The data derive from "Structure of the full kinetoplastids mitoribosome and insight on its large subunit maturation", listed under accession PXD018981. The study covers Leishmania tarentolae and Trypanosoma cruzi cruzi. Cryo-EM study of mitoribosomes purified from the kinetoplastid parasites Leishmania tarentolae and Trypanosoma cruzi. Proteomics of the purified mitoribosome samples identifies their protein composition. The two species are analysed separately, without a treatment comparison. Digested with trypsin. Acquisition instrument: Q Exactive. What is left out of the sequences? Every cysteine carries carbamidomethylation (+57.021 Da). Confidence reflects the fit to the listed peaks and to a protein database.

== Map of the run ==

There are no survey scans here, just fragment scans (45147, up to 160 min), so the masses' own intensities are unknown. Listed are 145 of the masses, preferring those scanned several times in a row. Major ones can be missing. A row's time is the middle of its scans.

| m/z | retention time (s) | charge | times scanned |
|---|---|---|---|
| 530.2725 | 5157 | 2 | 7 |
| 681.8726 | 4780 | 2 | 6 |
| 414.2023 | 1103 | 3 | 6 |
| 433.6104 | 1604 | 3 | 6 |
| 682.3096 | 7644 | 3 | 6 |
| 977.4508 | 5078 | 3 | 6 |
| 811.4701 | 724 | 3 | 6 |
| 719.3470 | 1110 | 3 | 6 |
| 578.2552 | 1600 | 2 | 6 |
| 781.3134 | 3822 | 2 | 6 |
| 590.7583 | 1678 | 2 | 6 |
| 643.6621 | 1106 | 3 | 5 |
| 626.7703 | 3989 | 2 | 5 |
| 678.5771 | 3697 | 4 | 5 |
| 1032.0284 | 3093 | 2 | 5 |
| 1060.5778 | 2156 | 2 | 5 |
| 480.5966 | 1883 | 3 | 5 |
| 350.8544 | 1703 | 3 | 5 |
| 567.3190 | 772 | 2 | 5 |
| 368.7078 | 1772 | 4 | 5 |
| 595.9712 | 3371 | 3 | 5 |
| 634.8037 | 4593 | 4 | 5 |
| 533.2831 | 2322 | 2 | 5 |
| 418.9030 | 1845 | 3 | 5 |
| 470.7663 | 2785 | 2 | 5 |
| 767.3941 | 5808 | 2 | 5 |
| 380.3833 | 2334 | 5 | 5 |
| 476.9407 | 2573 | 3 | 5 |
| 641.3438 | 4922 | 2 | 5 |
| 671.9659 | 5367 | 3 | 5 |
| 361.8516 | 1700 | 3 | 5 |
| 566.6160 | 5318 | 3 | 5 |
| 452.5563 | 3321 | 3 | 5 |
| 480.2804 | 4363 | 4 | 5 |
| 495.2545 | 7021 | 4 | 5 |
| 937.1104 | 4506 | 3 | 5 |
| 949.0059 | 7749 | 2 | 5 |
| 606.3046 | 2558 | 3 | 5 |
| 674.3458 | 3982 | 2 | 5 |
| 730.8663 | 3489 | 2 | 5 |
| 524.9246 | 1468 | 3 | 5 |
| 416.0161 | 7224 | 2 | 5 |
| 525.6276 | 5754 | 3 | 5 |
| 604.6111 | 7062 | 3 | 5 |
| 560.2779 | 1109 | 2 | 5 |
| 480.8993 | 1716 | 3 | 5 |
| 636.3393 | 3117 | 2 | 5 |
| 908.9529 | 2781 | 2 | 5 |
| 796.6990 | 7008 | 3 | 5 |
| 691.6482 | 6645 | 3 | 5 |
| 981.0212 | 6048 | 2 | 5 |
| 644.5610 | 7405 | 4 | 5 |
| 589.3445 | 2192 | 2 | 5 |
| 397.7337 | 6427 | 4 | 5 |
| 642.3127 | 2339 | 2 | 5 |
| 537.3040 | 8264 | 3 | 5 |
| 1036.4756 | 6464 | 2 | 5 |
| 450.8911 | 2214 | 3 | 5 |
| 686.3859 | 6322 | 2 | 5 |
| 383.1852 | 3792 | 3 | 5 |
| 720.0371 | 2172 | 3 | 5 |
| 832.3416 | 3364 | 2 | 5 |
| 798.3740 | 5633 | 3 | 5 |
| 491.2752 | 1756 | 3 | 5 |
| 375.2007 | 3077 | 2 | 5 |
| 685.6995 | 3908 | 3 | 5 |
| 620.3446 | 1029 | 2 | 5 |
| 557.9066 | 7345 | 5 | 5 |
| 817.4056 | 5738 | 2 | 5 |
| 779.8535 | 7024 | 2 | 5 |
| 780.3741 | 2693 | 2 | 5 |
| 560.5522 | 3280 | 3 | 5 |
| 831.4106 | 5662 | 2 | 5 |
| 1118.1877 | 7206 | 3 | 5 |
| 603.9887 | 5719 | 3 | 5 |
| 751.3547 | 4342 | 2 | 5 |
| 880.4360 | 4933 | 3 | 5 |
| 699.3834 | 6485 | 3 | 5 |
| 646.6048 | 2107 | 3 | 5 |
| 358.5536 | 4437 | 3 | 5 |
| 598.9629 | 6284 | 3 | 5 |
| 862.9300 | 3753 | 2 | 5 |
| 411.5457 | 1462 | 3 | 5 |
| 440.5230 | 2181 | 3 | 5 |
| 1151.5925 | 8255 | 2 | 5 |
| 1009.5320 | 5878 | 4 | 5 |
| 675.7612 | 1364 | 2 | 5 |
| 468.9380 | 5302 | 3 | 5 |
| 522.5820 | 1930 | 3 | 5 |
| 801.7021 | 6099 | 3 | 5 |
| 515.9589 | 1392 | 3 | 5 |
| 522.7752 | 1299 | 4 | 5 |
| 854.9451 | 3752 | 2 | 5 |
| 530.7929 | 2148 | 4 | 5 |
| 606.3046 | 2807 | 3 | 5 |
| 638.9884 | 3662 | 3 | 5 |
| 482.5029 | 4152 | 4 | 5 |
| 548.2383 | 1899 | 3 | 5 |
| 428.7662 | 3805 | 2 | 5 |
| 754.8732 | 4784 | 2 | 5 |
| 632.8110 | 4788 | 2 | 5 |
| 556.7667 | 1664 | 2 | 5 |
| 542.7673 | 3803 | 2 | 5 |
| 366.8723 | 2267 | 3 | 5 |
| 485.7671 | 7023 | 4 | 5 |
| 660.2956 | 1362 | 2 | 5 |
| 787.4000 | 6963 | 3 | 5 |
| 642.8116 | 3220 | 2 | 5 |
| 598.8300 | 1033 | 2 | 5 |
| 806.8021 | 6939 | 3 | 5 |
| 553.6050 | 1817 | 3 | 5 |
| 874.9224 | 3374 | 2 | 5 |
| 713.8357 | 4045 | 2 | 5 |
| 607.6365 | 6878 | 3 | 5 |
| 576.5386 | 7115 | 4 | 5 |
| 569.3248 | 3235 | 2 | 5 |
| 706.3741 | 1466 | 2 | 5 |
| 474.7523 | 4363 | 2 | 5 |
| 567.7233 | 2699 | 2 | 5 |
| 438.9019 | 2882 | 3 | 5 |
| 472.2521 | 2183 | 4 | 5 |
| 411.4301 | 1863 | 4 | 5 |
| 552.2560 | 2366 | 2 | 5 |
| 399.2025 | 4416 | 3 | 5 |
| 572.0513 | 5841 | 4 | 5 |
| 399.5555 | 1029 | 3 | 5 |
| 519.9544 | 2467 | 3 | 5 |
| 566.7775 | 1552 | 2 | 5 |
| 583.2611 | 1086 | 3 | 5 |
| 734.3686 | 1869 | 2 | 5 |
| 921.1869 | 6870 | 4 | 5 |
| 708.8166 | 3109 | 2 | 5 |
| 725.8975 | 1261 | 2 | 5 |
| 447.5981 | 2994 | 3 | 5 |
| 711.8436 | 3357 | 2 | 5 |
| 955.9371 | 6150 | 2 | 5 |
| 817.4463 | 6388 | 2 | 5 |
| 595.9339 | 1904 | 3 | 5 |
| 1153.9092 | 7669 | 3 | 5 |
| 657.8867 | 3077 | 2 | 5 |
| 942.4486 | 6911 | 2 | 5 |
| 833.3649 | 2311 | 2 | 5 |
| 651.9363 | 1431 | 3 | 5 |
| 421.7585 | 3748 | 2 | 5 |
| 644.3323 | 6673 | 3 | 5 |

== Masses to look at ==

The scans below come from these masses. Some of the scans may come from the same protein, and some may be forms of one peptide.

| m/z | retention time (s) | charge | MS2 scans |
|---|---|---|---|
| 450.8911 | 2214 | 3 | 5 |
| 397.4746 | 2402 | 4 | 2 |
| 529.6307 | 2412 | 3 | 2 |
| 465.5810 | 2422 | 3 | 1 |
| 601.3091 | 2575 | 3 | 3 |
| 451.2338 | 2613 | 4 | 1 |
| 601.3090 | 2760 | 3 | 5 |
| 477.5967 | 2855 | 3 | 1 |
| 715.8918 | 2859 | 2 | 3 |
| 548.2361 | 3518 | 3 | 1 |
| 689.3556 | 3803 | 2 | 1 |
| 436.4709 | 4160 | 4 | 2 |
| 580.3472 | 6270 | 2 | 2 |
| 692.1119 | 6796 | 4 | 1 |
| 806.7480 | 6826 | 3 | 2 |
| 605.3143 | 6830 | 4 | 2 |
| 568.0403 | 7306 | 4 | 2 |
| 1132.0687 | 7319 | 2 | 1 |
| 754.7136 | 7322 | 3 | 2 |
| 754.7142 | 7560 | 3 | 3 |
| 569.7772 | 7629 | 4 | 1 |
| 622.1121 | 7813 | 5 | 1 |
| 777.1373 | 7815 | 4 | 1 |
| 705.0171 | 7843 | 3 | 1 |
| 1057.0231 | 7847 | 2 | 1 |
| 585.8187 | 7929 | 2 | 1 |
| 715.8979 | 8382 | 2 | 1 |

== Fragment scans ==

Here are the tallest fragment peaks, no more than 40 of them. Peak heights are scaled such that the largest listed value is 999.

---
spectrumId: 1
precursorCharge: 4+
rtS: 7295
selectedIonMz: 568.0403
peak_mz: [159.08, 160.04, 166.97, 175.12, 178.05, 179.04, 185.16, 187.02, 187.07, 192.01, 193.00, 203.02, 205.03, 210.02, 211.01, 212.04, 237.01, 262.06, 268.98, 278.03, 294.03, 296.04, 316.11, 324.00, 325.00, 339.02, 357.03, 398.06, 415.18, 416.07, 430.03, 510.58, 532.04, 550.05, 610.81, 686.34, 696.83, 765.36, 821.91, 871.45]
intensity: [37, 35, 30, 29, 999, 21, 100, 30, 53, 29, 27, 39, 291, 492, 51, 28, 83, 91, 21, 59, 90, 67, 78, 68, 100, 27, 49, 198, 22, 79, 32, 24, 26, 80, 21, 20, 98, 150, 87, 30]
Best candidate: VIDAEVLHGDEQLFWGERR [90%]
Labelled peaks: 765.36 [y12 2+] | 185.16 [a2] | 696.83 [y11 2+] | 821.91 [y13 2+] | 871.45 [y14 2+] | 175.12 [y1] | 510.58 [y12 3+] | 610.81 [y9 2+] | 686.34 [y17 3+]

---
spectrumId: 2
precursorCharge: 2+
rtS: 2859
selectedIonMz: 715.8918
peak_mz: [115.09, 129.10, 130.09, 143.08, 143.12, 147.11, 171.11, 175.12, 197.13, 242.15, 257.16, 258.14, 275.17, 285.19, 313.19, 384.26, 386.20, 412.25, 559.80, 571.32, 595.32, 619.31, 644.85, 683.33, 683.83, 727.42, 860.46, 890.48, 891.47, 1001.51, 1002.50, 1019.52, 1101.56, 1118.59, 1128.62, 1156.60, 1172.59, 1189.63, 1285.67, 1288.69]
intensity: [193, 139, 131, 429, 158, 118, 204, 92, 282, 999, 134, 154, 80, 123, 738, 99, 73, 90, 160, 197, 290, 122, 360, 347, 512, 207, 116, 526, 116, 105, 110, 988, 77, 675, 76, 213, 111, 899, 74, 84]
Best candidate: AAVAVEYRPAQQK [99%]
Labelled peaks: 242.15 [b3] | 1019.52 [y8] | 1189.63 [y10] | 313.19 [b4] | 1118.59 [y9] | 890.48 [y7] | 143.08 [b2] | 644.85 [y11 2+] | 595.32 [y10 2+] | 1156.60 [b11] | 727.42 [y6] | 171.11 [internal-AV] | 571.32 [y5] | 115.09 [a2] | 559.80 [y9 2+] | 143.12 [internal-AV-CO] | 258.14 [y2-NH3] | 129.10 [y1-H2O] | 257.16 [y2-H2O] | 130.09 [y1-NH3] | 285.19 [a4] | 147.11 [y1] | 860.46 [b8] | 1002.50 [y8-NH3] | 1001.51 [y8-H2O] | 384.26 [a5] | 412.25 [b5] | 1288.69 [y11] | 275.17 [y2] | 1101.56 [y9-NH3] | 386.20 [y3-NH3]

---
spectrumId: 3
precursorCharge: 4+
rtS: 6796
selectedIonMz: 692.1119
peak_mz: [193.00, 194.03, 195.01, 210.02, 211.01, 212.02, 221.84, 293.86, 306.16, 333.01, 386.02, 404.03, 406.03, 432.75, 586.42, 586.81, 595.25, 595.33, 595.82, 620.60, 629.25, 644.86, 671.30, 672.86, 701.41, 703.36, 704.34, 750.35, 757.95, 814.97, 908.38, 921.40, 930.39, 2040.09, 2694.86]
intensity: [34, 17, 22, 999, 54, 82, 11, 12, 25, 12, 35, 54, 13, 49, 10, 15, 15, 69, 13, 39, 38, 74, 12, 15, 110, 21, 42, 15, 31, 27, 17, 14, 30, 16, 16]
Best candidate: VSSHPAGGGN(deam)GGSANLLVPLDWRIHPR [80%]
Labelled peaks: 701.41 [y11 2+] | 644.86 [y10 2+] | 595.33 [y9 2+] | 432.75 [y6 2+] | 757.95 [y12 2+] | 814.97 [y13 2+] | 750.35 [b9]

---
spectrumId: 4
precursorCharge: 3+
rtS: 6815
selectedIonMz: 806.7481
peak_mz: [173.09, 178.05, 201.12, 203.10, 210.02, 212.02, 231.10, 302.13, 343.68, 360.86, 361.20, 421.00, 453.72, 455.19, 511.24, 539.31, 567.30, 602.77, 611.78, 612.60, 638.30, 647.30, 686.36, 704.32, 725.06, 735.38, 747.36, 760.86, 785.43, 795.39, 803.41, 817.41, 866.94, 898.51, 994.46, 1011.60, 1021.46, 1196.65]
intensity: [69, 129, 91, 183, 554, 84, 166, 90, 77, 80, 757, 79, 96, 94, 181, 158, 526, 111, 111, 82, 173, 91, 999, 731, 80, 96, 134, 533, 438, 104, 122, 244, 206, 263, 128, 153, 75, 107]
Best candidate: RVSSHPAGGGN(deam)GGSANLLVPLDWR [85%]
Labelled peaks: 686.36 [y5] | 361.20 [y2] | 704.32 [b16 2+] | 760.86 [b17 2+] | 567.30 [b5] | 785.43 [y6] | 898.51 [y7] | 817.41 [b18 2+] | 866.94 [b19 2+] | 511.24 [b11 2+] | 638.30 [b15-H2O 2+] | 539.31 [a5] | 1011.60 [y8] | 602.77 [b14-H2O 2+] | 611.78 [b14 2+] | 735.38 [b7] | 455.19 [internal-PAGGGN(deam)] | 647.30 [b15 2+] | 343.68 [y5 2+]

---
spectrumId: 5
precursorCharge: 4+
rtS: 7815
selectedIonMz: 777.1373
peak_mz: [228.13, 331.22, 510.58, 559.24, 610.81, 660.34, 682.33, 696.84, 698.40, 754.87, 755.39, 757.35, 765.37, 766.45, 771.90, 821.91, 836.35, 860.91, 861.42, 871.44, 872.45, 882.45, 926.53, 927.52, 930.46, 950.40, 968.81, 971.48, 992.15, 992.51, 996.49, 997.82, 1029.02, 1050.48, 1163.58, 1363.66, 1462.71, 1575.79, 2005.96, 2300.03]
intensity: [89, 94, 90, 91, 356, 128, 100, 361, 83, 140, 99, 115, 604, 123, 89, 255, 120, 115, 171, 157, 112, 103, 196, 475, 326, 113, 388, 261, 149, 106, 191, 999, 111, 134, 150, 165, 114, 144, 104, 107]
Best candidate: ISDGSYGRVIDAEVLHGDEQLFWGERR at M+1 [90%]
Labelled peaks: 997.82 [y26 3+] | 765.37 [y12 2+] | 968.81 [y25 3+] | 696.84 [y11 2+] | 610.81 [y9 2+] | 930.46 [y24 3+] | 971.48 [y16 2+] | 821.91 [y13 2+] | 1363.66 [b13] | 871.44 [y14 2+] | 1163.58 [b11] | 1575.79 [b15] | 1462.71 [b14] | 882.45 [y22 3+] | 682.33 [b13 2+] | 331.22 [y2] | 510.58 [y12 3+]

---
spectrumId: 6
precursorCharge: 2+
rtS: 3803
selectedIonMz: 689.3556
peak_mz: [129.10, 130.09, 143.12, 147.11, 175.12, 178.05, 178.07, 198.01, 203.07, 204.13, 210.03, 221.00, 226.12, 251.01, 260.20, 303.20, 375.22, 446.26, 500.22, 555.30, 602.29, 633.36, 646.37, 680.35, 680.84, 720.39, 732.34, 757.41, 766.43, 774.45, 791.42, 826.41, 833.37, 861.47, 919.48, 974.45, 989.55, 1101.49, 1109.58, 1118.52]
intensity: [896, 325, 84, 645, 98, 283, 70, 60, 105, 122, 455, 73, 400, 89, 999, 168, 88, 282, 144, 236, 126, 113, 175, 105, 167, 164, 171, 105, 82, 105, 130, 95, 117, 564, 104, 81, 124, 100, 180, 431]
Best candidate: (pyro)-QYNKSQTVADIK [99%]
Labelled peaks: 260.20 [y2] | 129.10 [y1-H2O] | 147.11 [y1] | 861.47 [y8] | 1118.52 [b10] | 130.09 [y1-NH3] | 446.26 [y4] | 646.37 [y6] | 732.34 [b6] | 680.84 [precursor-NH3 2+] | 500.22 [b4-NH3] | 989.55 [y9] | 833.37 [b7] | 774.45 [y7] | 680.35 [precursor-H2O 2+] | 757.41 [y7-NH3] | 1101.49 [b10-NH3] | 375.22 [y3]

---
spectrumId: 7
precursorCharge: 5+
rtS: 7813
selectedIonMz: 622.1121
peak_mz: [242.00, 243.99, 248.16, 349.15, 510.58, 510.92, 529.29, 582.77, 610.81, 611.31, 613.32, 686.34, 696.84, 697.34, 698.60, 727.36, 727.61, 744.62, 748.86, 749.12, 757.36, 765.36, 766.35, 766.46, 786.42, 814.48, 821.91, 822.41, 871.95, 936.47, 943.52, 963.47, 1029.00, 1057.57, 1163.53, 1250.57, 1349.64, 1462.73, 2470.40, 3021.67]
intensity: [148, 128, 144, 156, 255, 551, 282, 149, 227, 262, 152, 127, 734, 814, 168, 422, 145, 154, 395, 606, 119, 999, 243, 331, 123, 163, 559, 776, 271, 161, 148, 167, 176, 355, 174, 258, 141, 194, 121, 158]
Best candidate: ISDGSYGRVIDAEVLHGDEQLFWGERR at M+2 [60%]
Labelled peaks: 765.36 [y12 2+] | 697.34 [y11 2+ 13C] | 696.84 [y11 2+] | 821.91 [y13 2+] | 510.92 [y12 3+ 13C] | 611.31 [y9 2+ 13C] | 510.58 [y12 3+] | 610.81 [y9 2+] | 1462.73 [b14] | 1029.00 [y17 2+] | 686.34 [y17 3+]

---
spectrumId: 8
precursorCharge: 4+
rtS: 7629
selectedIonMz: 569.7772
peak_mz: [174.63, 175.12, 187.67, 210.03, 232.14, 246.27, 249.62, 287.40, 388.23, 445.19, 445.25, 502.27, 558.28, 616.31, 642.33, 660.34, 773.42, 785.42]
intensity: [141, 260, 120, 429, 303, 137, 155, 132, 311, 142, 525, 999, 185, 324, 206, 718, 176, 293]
Best candidate: no confident match

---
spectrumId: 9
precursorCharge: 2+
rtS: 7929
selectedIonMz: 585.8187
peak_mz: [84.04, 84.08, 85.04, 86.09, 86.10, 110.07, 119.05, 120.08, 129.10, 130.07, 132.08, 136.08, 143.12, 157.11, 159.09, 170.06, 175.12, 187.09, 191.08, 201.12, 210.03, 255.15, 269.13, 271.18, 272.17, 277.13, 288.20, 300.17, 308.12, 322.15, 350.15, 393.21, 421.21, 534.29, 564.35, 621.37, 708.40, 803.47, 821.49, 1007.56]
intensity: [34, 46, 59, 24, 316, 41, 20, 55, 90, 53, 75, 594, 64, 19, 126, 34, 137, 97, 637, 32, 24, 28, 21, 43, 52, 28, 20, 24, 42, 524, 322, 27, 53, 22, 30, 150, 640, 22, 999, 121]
Best candidate: YWLSGYILR [99%]
Labelled peaks: 821.49 [y7] | 708.40 [y6] | 136.08 [imm(Y)] | 322.15 [a2] | 350.15 [b2] | 86.10 [imm(L/I)] | 621.37 [y5] | 175.12 [y1] | 159.09 [imm(W)] | 1007.56 [y8] | 421.21 [internal-LSGY] | 272.17 [internal-WL-CO] | 271.18 [y2-NH3] | 308.12 [internal-SGY] | 201.12 [internal-LS] | 564.35 [y4] | 300.17 [internal-WL] | 803.47 [y7-H2O] | 288.20 [y2] | 157.11 [y1-H2O]

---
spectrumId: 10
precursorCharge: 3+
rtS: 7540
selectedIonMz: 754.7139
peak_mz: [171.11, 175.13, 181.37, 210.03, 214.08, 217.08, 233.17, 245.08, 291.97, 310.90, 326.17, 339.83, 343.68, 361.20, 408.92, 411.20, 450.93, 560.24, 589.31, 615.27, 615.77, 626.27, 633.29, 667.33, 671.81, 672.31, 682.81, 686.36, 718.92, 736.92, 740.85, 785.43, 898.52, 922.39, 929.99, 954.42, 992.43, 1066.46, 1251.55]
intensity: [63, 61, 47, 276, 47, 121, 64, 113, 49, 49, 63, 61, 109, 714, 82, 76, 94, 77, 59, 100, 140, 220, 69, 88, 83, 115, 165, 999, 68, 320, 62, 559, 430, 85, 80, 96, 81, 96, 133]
Compared with scan 4, the neutral mass is about 156.10 Da lighter. The peaks in common include scan 4's y2, y5, y5 2+, y6 and y7. Moved by the same mass, divided by the ion's charge: that scan's b5 to 411.20 (b4 here), b16 2+ to 626.27 (b15 2+ here), b17 2+ to 682.81 (b16 2+ here).
Best candidate: VSSHPAGGGN(deam)GGSANLLVPLDWR [75%]
Labelled peaks: 686.36 [y5] | 361.20 [y2] | 785.43 [y6] | 898.52 [y7] | 626.27 [b15 2+] | 682.81 [b16 2+] | 1251.55 [b15] | 343.68 [y5 2+] | 1066.46 [b13] | 922.39 [b11] | 560.24 [b14-H2O 2+] | 411.20 [b4] | 326.17 [internal-PLD] | 589.31 [y4]

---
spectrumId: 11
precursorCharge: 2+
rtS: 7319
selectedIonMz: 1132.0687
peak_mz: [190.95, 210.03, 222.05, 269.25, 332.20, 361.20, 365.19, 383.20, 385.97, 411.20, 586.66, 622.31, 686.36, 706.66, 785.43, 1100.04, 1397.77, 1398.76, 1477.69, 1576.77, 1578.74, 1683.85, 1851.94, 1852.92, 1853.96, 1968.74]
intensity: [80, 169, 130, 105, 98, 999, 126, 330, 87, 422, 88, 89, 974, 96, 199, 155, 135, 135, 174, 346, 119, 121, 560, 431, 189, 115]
Best candidate: VSSHPAGGGN(deam)GGSANLLVPLDWR at M+1 [85%]; else VSSHPAGGGNGGSAN(deam)LLVPLDWR at M+1 [5%]
Labelled peaks under the best match: 361.20 [y2] | 686.36 [y5] | 1851.94 [y19] | 411.20 [b4] | 1576.77 [b18] | 383.20 [a4] | 785.43 [y6] | 1477.69 [b17] | 1397.77 [y13] | 1683.85 [y17]

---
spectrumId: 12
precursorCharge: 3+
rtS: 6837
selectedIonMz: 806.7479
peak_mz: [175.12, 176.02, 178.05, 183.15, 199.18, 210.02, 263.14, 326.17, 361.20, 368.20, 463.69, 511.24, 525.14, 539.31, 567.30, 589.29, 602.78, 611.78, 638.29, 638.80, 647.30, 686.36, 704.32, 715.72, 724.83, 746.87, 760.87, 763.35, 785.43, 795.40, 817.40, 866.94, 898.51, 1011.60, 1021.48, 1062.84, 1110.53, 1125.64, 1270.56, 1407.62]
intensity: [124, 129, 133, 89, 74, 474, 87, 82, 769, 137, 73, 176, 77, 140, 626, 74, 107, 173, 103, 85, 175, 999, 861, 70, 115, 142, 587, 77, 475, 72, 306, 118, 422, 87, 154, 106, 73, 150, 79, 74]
The same precursor as scan 4 and at about the same time. Recurring here: scan 4's b17 2+, b18 2+, b19 2+, y2, y5, y6, y7 and y8.
Best candidate: RVSSHPAGGGN(deam)GGSANLLVPLDWR [85%]
Labelled peaks: 686.36 [y5] | 704.32 [b16 2+] | 361.20 [y2] | 567.30 [b5] | 760.87 [b17 2+] | 785.43 [y6] | 898.51 [y7] | 817.40 [b18 2+] | 511.24 [b11 2+] | 647.30 [b15 2+] | 611.78 [b14 2+] | 1021.48 [b11] | 1125.64 [y9] | 539.31 [a5] | 368.20 [b7 2+] | 175.12 [y1] | 866.94 [b19 2+] | 602.78 [b14-H2O 2+] | 638.29 [b15-H2O 2+] | 1011.60 [y8] | 326.17 [internal-PLD] | 1407.62 [b16]

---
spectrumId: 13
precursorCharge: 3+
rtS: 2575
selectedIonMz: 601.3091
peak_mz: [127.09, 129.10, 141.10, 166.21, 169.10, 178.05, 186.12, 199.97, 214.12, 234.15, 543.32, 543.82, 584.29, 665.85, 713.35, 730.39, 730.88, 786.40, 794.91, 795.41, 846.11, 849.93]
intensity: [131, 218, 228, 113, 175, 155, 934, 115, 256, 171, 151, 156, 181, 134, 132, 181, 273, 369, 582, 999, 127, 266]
Best candidate: NVEENMPHRPKVHSK [90%]
Labelled peaks: 795.41 [y13 2+ 13C] | 186.12 [a2] | 794.91 [y13 2+] | 786.40 [y13-NH3 2+] | 214.12 [b2] | 129.10 [y1-H2O] | 730.39 [y12 2+] | 234.15 [y2] | 543.82 [y9 2+ 13C] | 543.32 [y9 2+] | 665.85 [y11 2+]

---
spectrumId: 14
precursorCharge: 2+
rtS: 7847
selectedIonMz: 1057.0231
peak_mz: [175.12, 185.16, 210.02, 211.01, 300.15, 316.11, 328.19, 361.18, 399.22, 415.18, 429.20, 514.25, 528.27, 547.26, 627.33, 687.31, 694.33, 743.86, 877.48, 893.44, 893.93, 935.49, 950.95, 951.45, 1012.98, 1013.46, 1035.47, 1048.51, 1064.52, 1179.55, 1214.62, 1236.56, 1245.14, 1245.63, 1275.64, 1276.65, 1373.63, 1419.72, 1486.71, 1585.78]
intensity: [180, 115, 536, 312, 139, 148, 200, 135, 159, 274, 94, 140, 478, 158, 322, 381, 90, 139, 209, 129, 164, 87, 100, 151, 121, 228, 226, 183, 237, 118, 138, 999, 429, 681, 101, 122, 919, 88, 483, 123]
Compared with scan 1, this peptide measures about 156.10 Da lighter. Recurring here: scan 1's y1. Shifted by that mass, divided by the ion's charge: that scan's y12 2+ to 687.31 (y11 2+ here), y13 2+ to 743.86 (y12 2+ here).
Best candidate: VIDAEVLHGDEQLFWGER [99%]
Labelled peaks: 1236.56 [y10] | 1373.63 [y11] | 1486.71 [y12] | 528.27 [b5] | 687.31 [y11 2+] | 627.33 [b6] | 415.18 [internal-DAEV] | 1064.52 [y8] | 877.48 [b8] | 328.19 [b3] | 1048.51 [precursor-NH3 2+] | 175.12 [y1] | 399.22 [b4] | 547.26 [y4] | 951.45 [y16 2+ 13C] | 316.11 [internal-DAE] | 743.86 [y12 2+] | 300.15 [internal-IDA] | 361.18 [y3] | 893.44 [y15 2+] | 1585.78 [y13] | 1179.55 [y9] | 185.16 [a2] | 950.95 [y16 2+] | 429.20 [internal-IDAE] | 694.33 [y5] | 1419.72 [b13]

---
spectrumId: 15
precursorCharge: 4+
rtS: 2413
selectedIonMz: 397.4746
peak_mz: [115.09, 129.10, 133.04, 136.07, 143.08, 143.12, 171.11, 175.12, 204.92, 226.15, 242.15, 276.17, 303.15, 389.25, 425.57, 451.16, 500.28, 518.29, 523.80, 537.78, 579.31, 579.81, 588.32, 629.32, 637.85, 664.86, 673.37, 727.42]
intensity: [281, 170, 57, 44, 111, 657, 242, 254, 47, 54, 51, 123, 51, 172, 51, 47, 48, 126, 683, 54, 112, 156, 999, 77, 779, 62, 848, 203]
Relative to scan 2, the neutral mass is about 156.10 Da heavier. Recurring here: scan 2's b2 and b3. Shifted by that mass, divided by the ion's charge: scan 2's y5 to 727.42 (y6 here), y9 2+ to 637.85 (y10 2+ here), y10 2+ to 673.37 (y11 2+ here).
Best candidate: AAVAVEYRPAQQKR [99%]
Labelled peaks: 588.32 [y9 2+] | 673.37 [y11 2+] | 637.85 [y10 2+] | 523.80 [y8 2+] | 143.12 [internal-AV-CO] | 115.09 [a2] | 175.12 [y1] | 171.11 [internal-AV] | 727.42 [y6] | 579.81 [y9-NH3 2+] | 579.31 [y9-H2O 2+] | 143.08 [b2] | 664.86 [y11-NH3 2+] | 425.57 [y10 3+] | 242.15 [b3] | 136.07 [imm(Y)]

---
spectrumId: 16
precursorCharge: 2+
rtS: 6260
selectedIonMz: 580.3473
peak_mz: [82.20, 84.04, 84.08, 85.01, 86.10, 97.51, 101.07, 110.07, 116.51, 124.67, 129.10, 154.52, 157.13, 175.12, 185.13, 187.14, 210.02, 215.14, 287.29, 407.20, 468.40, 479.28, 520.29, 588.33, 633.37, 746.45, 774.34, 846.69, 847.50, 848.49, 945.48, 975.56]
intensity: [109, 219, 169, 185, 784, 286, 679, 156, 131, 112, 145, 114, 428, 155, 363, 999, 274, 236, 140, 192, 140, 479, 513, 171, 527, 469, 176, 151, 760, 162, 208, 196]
Best candidate: LAQTLILMTR [99%]
Labelled peaks: 187.14 [internal-TL-CO] | 86.10 [imm(L/I)] | 847.50 [y7] | 101.07 [imm(Q)] | 633.37 [y5] | 520.29 [y4] | 479.28 [y8-H2O 2+] | 746.45 [y6] | 157.13 [a2] | 185.13 [b2] | 215.14 [internal-TL] | 84.04 [imm(Q-NH3)] | 975.56 [y8] | 407.20 [y3] | 175.12 [y1]

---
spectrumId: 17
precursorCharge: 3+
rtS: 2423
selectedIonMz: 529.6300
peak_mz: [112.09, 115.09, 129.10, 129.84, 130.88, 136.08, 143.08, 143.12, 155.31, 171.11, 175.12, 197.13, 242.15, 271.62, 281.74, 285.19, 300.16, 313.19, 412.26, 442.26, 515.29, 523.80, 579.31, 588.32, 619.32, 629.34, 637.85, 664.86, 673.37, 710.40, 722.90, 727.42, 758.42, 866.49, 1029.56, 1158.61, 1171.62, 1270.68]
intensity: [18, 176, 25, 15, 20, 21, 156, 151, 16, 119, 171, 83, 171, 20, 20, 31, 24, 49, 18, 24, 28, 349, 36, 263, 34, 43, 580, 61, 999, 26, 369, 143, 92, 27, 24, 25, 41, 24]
The same neutral mass as scan 15, in a different charge state and at about the same time. Shared peaks include scan 15's b2, b3, y1, y6, y8 2+, y9 2+, y10 2+ and y11 2+.
Best candidate: AAVAVEYRPAQQKR [99%]
Labelled peaks: 673.37 [y11 2+] | 637.85 [y10 2+] | 722.90 [y12 2+] | 523.80 [y8 2+] | 588.32 [y9 2+] | 115.09 [a2] | 175.12 [y1] | 242.15 [b3] | 143.08 [b2] | 143.12 [internal-AV-CO] | 727.42 [y6] | 171.11 [internal-AV] | 758.42 [y13 2+] | 664.86 [y11-NH3 2+] | 313.19 [b4] | 629.34 [y10-NH3 2+] | 579.31 [y9-H2O 2+] | 285.19 [a4] | 515.29 [y8-NH3 2+] | 866.49 [y7-NH3] | 710.40 [y6-NH3] | 1158.61 [y9-NH3] | 442.26 [y7 2+] | 1029.56 [y8-NH3] | 300.16 [internal-AVE] | 136.08 [imm(Y)] | 112.09 [imm(R-NH3)] | 412.26 [b5]

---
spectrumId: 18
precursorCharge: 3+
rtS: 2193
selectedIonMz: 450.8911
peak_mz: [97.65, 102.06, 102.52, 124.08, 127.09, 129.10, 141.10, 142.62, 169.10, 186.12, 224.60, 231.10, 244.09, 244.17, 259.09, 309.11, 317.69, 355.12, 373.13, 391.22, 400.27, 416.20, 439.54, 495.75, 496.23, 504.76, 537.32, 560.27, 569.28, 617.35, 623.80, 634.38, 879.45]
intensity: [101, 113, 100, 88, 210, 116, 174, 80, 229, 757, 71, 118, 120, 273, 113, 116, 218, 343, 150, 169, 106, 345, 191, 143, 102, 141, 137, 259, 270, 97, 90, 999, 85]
Against scan 13, the neutral mass is about 451.25 Da lighter. Shifted by that mass, divided by the ion's charge: that scan's y9 2+ to 317.69 (y5 2+ here), y12 2+ to 504.76 (y8 2+ here), y13 2+ to 569.28 (y9 2+ here).
Best candidate: NVEENMPHRPK [99%]
Labelled peaks: 634.38 [y5] | 186.12 [a2] | 355.12 [internal-EEN-H2O] | 244.17 [y2] | 569.28 [y9 2+] | 560.27 [y9-H2O 2+] | 317.69 [y5 2+] | 391.22 [internal-PHR] | 373.13 [internal-EEN] | 495.75 [y8-H2O 2+] | 504.76 [y8 2+] | 537.32 [y4] | 244.09 [internal-EN] | 231.10 [internal-EE-CO] | 129.10 [y1-H2O] | 102.06 [imm(E)] | 259.09 [internal-EE] | 400.27 [y3] | 496.23 [y8-NH3 2+] | 617.35 [y5-NH3] | 879.45 [y7]

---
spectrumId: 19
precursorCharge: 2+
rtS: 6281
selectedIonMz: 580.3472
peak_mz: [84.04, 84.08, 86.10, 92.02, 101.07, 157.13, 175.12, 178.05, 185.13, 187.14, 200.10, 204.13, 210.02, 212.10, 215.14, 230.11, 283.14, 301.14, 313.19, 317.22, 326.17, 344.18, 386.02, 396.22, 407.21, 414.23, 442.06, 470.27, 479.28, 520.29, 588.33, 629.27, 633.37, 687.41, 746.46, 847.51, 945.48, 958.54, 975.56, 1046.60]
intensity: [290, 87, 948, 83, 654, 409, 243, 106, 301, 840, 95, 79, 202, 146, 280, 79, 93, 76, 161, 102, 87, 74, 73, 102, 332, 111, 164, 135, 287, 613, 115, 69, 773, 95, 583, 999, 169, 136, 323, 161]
Same precursor as scan 16 and at about the same time. Recurring here: that scan's b2, y1, y3, y4, y5, y6, y7 and y8.
Best candidate: LAQTLILMTR [99%]
Labelled peaks: 847.51 [y7] | 86.10 [imm(L/I)] | 187.14 [internal-TL-CO] | 633.37 [y5] | 101.07 [imm(Q)] | 520.29 [y4] | 746.46 [y6] | 157.13 [a2] | 407.21 [y3] | 975.56 [y8] | 185.13 [b2] | 84.04 [imm(Q-NH3)] | 479.28 [y8-H2O 2+] | 215.14 [internal-TL] | 175.12 [y1] | 313.19 [b3] | 1046.60 [y9] | 212.10 [internal-QT-H2O] | 958.54 [y8-NH3] | 414.23 [b4] | 396.22 [b4-H2O] | 200.10 [internal-AQ] | 230.11 [internal-QT]

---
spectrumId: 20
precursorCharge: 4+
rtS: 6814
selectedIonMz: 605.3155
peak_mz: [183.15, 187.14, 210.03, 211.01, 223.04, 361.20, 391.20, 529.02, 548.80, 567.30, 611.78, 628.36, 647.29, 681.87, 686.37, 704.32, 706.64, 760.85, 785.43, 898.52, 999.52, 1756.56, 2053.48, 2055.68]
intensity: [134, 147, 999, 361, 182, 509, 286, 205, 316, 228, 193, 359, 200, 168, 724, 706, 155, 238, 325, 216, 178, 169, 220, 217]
The same neutral mass as scan 4, in a different charge state and at about the same time. Recurring here: that scan's b14 2+, b15 2+, b16 2+, b17 2+, y2, y5, y6 and y7.
Best candidate: RVSSHPAGGGN(deam)GGSANLLVPLDWR [80%]
Labelled peaks: 686.37 [y5] | 704.32 [b16 2+] | 361.20 [y2] | 785.43 [y6] | 760.85 [b17 2+] | 567.30 [b5] | 898.52 [y7] | 647.29 [b15 2+] | 611.78 [b14 2+]

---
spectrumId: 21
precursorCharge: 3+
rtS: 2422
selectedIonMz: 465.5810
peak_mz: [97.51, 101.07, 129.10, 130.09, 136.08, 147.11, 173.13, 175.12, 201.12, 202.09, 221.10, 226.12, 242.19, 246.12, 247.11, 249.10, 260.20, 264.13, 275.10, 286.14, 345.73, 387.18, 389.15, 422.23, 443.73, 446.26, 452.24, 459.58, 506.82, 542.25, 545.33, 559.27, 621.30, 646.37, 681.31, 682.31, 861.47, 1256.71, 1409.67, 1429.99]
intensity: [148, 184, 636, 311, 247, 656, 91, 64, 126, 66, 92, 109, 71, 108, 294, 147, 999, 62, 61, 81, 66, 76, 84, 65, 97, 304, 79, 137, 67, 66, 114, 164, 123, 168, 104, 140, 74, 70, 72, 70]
Compared with scan 6, the neutral mass is about 17.02 Da heavier. Shared peaks include scan 6's y1, y2, y4, y6 and y8.
Best candidate: QYNKSQTVADIK [99%]
Labelled peaks: 260.20 [y2] | 147.11 [y1] | 129.10 [y1-H2O] | 130.09 [y1-NH3] | 446.26 [y4] | 136.08 [imm(Y)] | 101.07 [a1] | 646.37 [y6] | 559.27 [b10-H2O 2+] | 459.58 [precursor-H2O 3+] | 201.12 [internal-TV] | 621.30 [b5] | 545.33 [y5] | 173.13 [internal-TV-CO] | 389.15 [b3-NH3] | 286.14 [internal-VAD] | 387.18 [internal-TVAD] | 861.47 [y8] | 242.19 [y2-H2O] | 422.23 [y8-H2O 2+] | 264.13 [a2] | 275.10 [b2-NH3]

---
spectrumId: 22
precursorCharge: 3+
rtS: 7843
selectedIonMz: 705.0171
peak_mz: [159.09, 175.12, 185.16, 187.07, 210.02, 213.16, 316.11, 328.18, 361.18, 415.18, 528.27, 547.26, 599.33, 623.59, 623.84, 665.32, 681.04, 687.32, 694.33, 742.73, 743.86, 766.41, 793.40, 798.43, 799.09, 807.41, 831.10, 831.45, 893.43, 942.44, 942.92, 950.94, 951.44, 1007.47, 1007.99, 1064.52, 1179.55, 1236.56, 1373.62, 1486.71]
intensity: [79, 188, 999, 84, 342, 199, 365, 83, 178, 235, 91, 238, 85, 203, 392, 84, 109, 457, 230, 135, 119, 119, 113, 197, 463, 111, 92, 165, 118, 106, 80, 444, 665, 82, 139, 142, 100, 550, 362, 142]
The same neutral mass as scan 14, in a different charge state and at about the same time. The peaks in common include that scan's y9, y10, y11, y11 2+, y12, y12 2+, y15 2+ and y16 2+.
Best candidate: VIDAEVLHGDEQLFWGER [99%]
Labelled peaks: 185.16 [a2] | 951.44 [y16 2+ 13C] | 1236.56 [y10] | 687.32 [y11 2+] | 950.94 [y16 2+] | 316.11 [internal-DAE] | 1373.62 [y11] | 547.26 [y4] | 415.18 [internal-DAEV] | 694.33 [y5] | 213.16 [b2] | 175.12 [y1] | 361.18 [y3] | 1064.52 [y8] | 1486.71 [y12] | 743.86 [y12 2+] | 893.43 [y15 2+] | 807.41 [y6] | 942.44 [y16-NH3 2+] | 1179.55 [y9] | 528.27 [b5] | 187.07 [internal-DA] | 328.18 [b3] | 1007.47 [y17 2+] | 159.09 [imm(W)]

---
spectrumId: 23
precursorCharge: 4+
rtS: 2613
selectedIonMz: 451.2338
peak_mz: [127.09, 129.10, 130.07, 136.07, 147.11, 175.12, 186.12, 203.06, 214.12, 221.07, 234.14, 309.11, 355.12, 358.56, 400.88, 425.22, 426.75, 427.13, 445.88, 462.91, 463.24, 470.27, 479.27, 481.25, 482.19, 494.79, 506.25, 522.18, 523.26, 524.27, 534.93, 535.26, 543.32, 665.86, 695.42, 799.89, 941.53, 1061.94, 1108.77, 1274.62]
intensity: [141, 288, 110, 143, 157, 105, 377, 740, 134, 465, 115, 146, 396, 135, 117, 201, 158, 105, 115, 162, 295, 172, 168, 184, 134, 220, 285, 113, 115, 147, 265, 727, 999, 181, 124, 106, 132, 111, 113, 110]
The same neutral mass as scan 13, at another charge. Shared peaks include that scan's b2, y2, y9 2+ and y11 2+.
Best candidate: NVEENMPHRPKVHSK [99%]
Labelled peaks: 543.32 [y9 2+] | 186.12 [a2] | 129.10 [y1-H2O] | 494.79 [y8 2+] | 665.86 [y11 2+] | 470.27 [y4] | 147.11 [y1] | 214.12 [b2] | 695.42 [y6] | 234.14 [y2]

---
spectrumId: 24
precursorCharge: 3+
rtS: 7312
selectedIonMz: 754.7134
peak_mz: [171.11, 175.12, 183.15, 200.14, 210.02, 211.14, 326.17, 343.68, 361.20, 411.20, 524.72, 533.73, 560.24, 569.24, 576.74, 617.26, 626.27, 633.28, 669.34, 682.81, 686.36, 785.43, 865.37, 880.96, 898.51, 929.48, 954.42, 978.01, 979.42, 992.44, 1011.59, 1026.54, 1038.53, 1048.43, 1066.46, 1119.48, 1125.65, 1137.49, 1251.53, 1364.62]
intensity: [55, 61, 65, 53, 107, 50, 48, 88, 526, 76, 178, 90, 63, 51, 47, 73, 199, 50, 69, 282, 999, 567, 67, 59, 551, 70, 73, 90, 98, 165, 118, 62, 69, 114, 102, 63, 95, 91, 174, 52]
Against scan 12, the neutral mass is about 156.10 Da lighter. The peaks in common include that scan's y1, y2, y5, y6, y7, y8 and y9. Moved by the same mass, divided by the ion's charge: scan 12's b5 to 411.20 (b4 here), b11 to 865.37 (b10 here), b14 2+ to 533.73 (b13 2+ here), b15 2+ to 569.24 (b14 2+ here), b16 to 1251.53 (b15 here).
Best candidate: VSSHPAGGGN(deam)GGSANLLVPLDWR [90%]
Labelled peaks: 686.36 [y5] | 785.43 [y6] | 898.51 [y7] | 361.20 [y2] | 682.81 [b16 2+] | 626.27 [b15 2+] | 524.72 [b13-H2O 2+] | 1251.53 [b15] | 1011.59 [y8] | 1048.43 [b13-H2O] | 1066.46 [b13] | 979.42 [b12] | 1125.65 [y9] | 1137.49 [b14] | 533.73 [b13 2+] | 343.68 [y5 2+] | 411.20 [b4] | 617.26 [b15-H2O 2+] | 669.34 [y5-NH3] | 865.37 [b10] | 183.15 [internal-PL-CO] | 560.24 [b14-H2O 2+] | 1119.48 [b14-H2O] | 175.12 [y1] | 1364.62 [b16] | 569.24 [b14 2+] | 211.14 [internal-PL] | 326.17 [internal-PLD]

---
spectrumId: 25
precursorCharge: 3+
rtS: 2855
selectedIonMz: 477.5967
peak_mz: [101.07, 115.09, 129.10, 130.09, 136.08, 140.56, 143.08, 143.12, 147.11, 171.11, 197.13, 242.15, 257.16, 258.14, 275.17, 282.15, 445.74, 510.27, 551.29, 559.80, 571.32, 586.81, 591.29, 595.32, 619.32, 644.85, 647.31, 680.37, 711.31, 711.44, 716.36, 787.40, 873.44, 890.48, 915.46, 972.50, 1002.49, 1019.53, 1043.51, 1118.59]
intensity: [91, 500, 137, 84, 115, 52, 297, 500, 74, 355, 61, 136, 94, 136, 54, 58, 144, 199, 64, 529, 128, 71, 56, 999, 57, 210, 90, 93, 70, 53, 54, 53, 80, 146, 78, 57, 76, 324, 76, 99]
Same neutral mass as scan 2, in a different charge state and at about the same time. Recurring here: that scan's y2, y5, y7, y8, y9, y9 2+, y10 2+ and y11 2+.
Best candidate: AAVAVEYRPAQQK [99%]
Labelled peaks: 595.32 [y10 2+] | 559.80 [y9 2+] | 115.09 [a2] | 143.12 [internal-AV-CO] | 171.11 [internal-AV] | 1019.53 [y8] | 143.08 [b2] | 644.85 [y11 2+] | 510.27 [y8 2+] | 890.48 [y7] | 445.74 [y7 2+] | 129.10 [y1-H2O] | 242.15 [b3] | 258.14 [y2-NH3] | 571.32 [y5] | 136.08 [imm(Y)] | 1118.59 [y9] | 257.16 [y2-H2O] | 680.37 [y12 2+] | 101.07 [imm(Q)] | 130.09 [y1-NH3] | 1002.49 [y8-NH3] | 147.11 [y1] | 586.81 [y10-NH3 2+] | 551.29 [y9-NH3 2+] | 275.17 [y2]

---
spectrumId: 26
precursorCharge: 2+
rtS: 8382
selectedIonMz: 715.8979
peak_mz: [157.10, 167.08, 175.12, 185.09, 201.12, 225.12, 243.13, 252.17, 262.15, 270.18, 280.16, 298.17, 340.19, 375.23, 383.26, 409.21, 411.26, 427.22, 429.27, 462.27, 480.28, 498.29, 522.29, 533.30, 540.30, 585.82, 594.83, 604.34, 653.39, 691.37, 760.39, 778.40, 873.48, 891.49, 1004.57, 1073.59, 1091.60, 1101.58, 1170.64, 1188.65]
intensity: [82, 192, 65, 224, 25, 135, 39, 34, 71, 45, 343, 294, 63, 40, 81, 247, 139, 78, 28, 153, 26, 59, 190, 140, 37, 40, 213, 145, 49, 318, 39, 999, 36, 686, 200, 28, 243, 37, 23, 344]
Best candidate: (ac)-SLPSLLSSAASLSR [99%]
Labelled peaks: 778.40 [y8] | 891.49 [y9] | 1188.65 [y12] | 280.16 [internal-LPS-H2O] | 691.37 [y7] | 298.17 [internal-LPS] | 409.21 [b4-H2O] | 1091.60 [y11] | 185.09 [internal-PS] | 594.83 [y12 2+] | 1004.57 [y10] | 167.08 [internal-PS-H2O] | 522.29 [b5-H2O] | 462.27 [y4] | 604.34 [y6] | 533.30 [y5] | 411.26 [internal-LPSL] | 225.12 [b2-H2O] | 157.10 [internal-PS-CO] | 427.22 [b4] | 262.15 [y2] | 175.12 [y1] | 340.19 [b3] | 498.29 [internal-PSLLS] | 653.39 [b6] | 375.23 [y3] | 585.82 [y12-H2O 2+] | 243.13 [b2] | 760.39 [y8-H2O] | 540.30 [b5] | 1073.59 [y11-H2O] | 201.12 [internal-SL] | 1170.64 [y12-H2O]

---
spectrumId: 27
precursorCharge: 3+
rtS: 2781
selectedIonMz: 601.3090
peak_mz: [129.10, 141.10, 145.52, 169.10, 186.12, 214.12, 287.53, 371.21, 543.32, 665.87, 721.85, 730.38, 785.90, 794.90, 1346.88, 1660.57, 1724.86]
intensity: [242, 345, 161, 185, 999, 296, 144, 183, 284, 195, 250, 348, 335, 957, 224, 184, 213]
Same precursor as scan 13, but 3 min later. Recurring here: that scan's b2, y9 2+, y12 2+ and y13 2+.
Best candidate: NVEENMPHRPKVHSK [90%]
Labelled peaks: 186.12 [a2] | 794.90 [y13 2+] | 730.38 [y12 2+] | 785.90 [y13-H2O 2+] | 214.12 [b2] | 543.32 [y9 2+] | 129.10 [y1-H2O] | 665.87 [y11 2+] | 371.21 [y3]

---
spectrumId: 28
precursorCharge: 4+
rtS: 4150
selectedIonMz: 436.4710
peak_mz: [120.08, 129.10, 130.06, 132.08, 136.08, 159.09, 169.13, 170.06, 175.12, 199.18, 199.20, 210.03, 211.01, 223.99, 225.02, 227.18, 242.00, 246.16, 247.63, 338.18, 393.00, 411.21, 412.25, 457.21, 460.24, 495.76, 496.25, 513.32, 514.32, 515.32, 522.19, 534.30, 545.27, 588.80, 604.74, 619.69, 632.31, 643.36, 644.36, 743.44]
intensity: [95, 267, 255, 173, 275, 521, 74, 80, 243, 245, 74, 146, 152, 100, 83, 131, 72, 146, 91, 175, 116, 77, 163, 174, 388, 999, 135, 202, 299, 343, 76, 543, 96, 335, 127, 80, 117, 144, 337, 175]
Best candidate: SKTYSWANRDPVYR [99%]
Labelled peaks: 495.76 [y8 2+] | 534.30 [y4] | 159.09 [b3 2+] | 460.24 [y7 2+] | 588.80 [y9 2+] | 136.08 [imm(Y)] | 175.12 [y1] | 338.18 [y2] | 457.21 [internal-ANRD] | 632.31 [y10 2+]

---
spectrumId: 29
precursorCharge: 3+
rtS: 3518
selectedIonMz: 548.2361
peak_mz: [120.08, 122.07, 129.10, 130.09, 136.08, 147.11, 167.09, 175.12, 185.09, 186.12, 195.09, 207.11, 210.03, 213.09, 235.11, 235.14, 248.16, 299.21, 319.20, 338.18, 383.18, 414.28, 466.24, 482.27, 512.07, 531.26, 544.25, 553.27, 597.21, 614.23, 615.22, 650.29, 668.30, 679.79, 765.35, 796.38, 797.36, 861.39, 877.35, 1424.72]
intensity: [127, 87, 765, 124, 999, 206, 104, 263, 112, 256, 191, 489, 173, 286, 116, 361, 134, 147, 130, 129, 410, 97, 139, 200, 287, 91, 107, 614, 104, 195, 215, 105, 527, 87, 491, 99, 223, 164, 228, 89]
Best candidate: not identified

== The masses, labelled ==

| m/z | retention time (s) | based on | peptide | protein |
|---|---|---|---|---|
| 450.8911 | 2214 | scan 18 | NVEENMPHRPK | Putative ribosomal protein L2 (A0A2V2X2X6) |
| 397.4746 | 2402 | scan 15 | AAVAVEYRPAQQKR | Uncharacterized protein (A0A2V2X3U4) |
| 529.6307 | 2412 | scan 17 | AAVAVEYRPAQQKR | Uncharacterized protein (A0A2V2X3U4) |
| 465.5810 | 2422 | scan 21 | QYNKSQTVADIK | Putative ribosomal protein L2 (A0A2V2X2X6) |
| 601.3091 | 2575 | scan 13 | NVEENMPHRPKVHSK | Putative ribosomal protein L2 (A0A2V2X2X6) |
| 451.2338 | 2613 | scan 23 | NVEENMPHRPKVHSK | Putative ribosomal protein L2 (A0A2V2X2X6) |
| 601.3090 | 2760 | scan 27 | NVEENMPHRPKVHSK | Putative ribosomal protein L2 (A0A2V2X2X6) |
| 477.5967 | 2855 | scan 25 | AAVAVEYRPAQQK | Uncharacterized protein (A0A2V2X3U4) |
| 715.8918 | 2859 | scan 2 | AAVAVEYRPAQQK | Uncharacterized protein (A0A2V2X3U4) |
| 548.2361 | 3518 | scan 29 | unassigned | - |
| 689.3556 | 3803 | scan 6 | (pyro)-QYNKSQTVADIK | Putative ribosomal protein L2 (A0A2V2X2X6) |
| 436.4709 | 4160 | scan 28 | SKTYSWANRDPVYR | Putative ribosomal protein L2 (A0A2V2X2X6) |
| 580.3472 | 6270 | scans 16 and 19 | LAQTLILMTR | Uncharacterized protein (A0A2V2X3U4) |
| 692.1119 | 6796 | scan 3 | VSSHPAGGGN(deam)GGSANLLVPLDWRIHPR (uncertain) | Putative ribosomal protein L2 (A0A2V2X2X6), if the peptide is right |
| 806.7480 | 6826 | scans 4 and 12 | RVSSHPAGGGN(deam)GGSANLLVPLDWR | Putative ribosomal protein L2 (A0A2V2X2X6) |
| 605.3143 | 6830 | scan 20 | RVSSHPAGGGN(deam)GGSANLLVPLDWR (uncertain) | Putative ribosomal protein L2 (A0A2V2X2X6), if the peptide is right |
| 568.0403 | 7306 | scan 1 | VIDAEVLHGDEQLFWGERR | Uncharacterized protein (A0A2V2X3U4) |
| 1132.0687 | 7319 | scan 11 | VSSHPAGGGN(deam)GGSANLLVPLDWR at M+1 | Putative ribosomal protein L2 (A0A2V2X2X6) |
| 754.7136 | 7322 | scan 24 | VSSHPAGGGN(deam)GGSANLLVPLDWR | Putative ribosomal protein L2 (A0A2V2X2X6) |
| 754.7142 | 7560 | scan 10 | VSSHPAGGGN(deam)GGSANLLVPLDWR (uncertain) | Putative ribosomal protein L2 (A0A2V2X2X6), if the peptide is right |
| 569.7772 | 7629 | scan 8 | unassigned | - |
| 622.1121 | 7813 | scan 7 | ISDGSYGRVIDAEVLHGDEQLFWGERR at M+2 (uncertain) | Uncharacterized protein (A0A2V2X3U4), if the peptide is right |
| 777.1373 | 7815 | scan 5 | ISDGSYGRVIDAEVLHGDEQLFWGERR at M+1 | Uncharacterized protein (A0A2V2X3U4) |
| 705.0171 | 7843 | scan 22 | VIDAEVLHGDEQLFWGER | Uncharacterized protein (A0A2V2X3U4) |
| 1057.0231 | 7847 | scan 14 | VIDAEVLHGDEQLFWGER | Uncharacterized protein (A0A2V2X3U4) |
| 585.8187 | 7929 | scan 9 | YWLSGYILR | Putative ribosomal protein L2 (A0A2V2X2X6) |
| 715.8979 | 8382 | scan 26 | (ac)-SLPSLLSSAASLSR | Uncharacterized protein (A0A2V2X3U4) |

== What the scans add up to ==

- Scans 1, 2, 5, 14, 15, 16, 17, 19, 22, 25 and 26: 7 peptides of Uncharacterized protein (C3747_31g65, A0A2V2X3U4, Trypanosoma cruzi). These scans cover residues 2-15, 35-75 and 91-100 of its 177 residues. Scan 7 may belong here too.
- Scans 4, 6, 9, 11, 12, 13, 18, 21, 23, 24, 27 and 28: 7 peptides of Putative ribosomal protein L2 (C3747_31g178, A0A2V2X2X6, Trypanosoma cruzi). These scans cover residues 343-357, 360-383, 394-402 and 405-430 of its 430 residues. Scans 3, 10 and 20 may belong here too.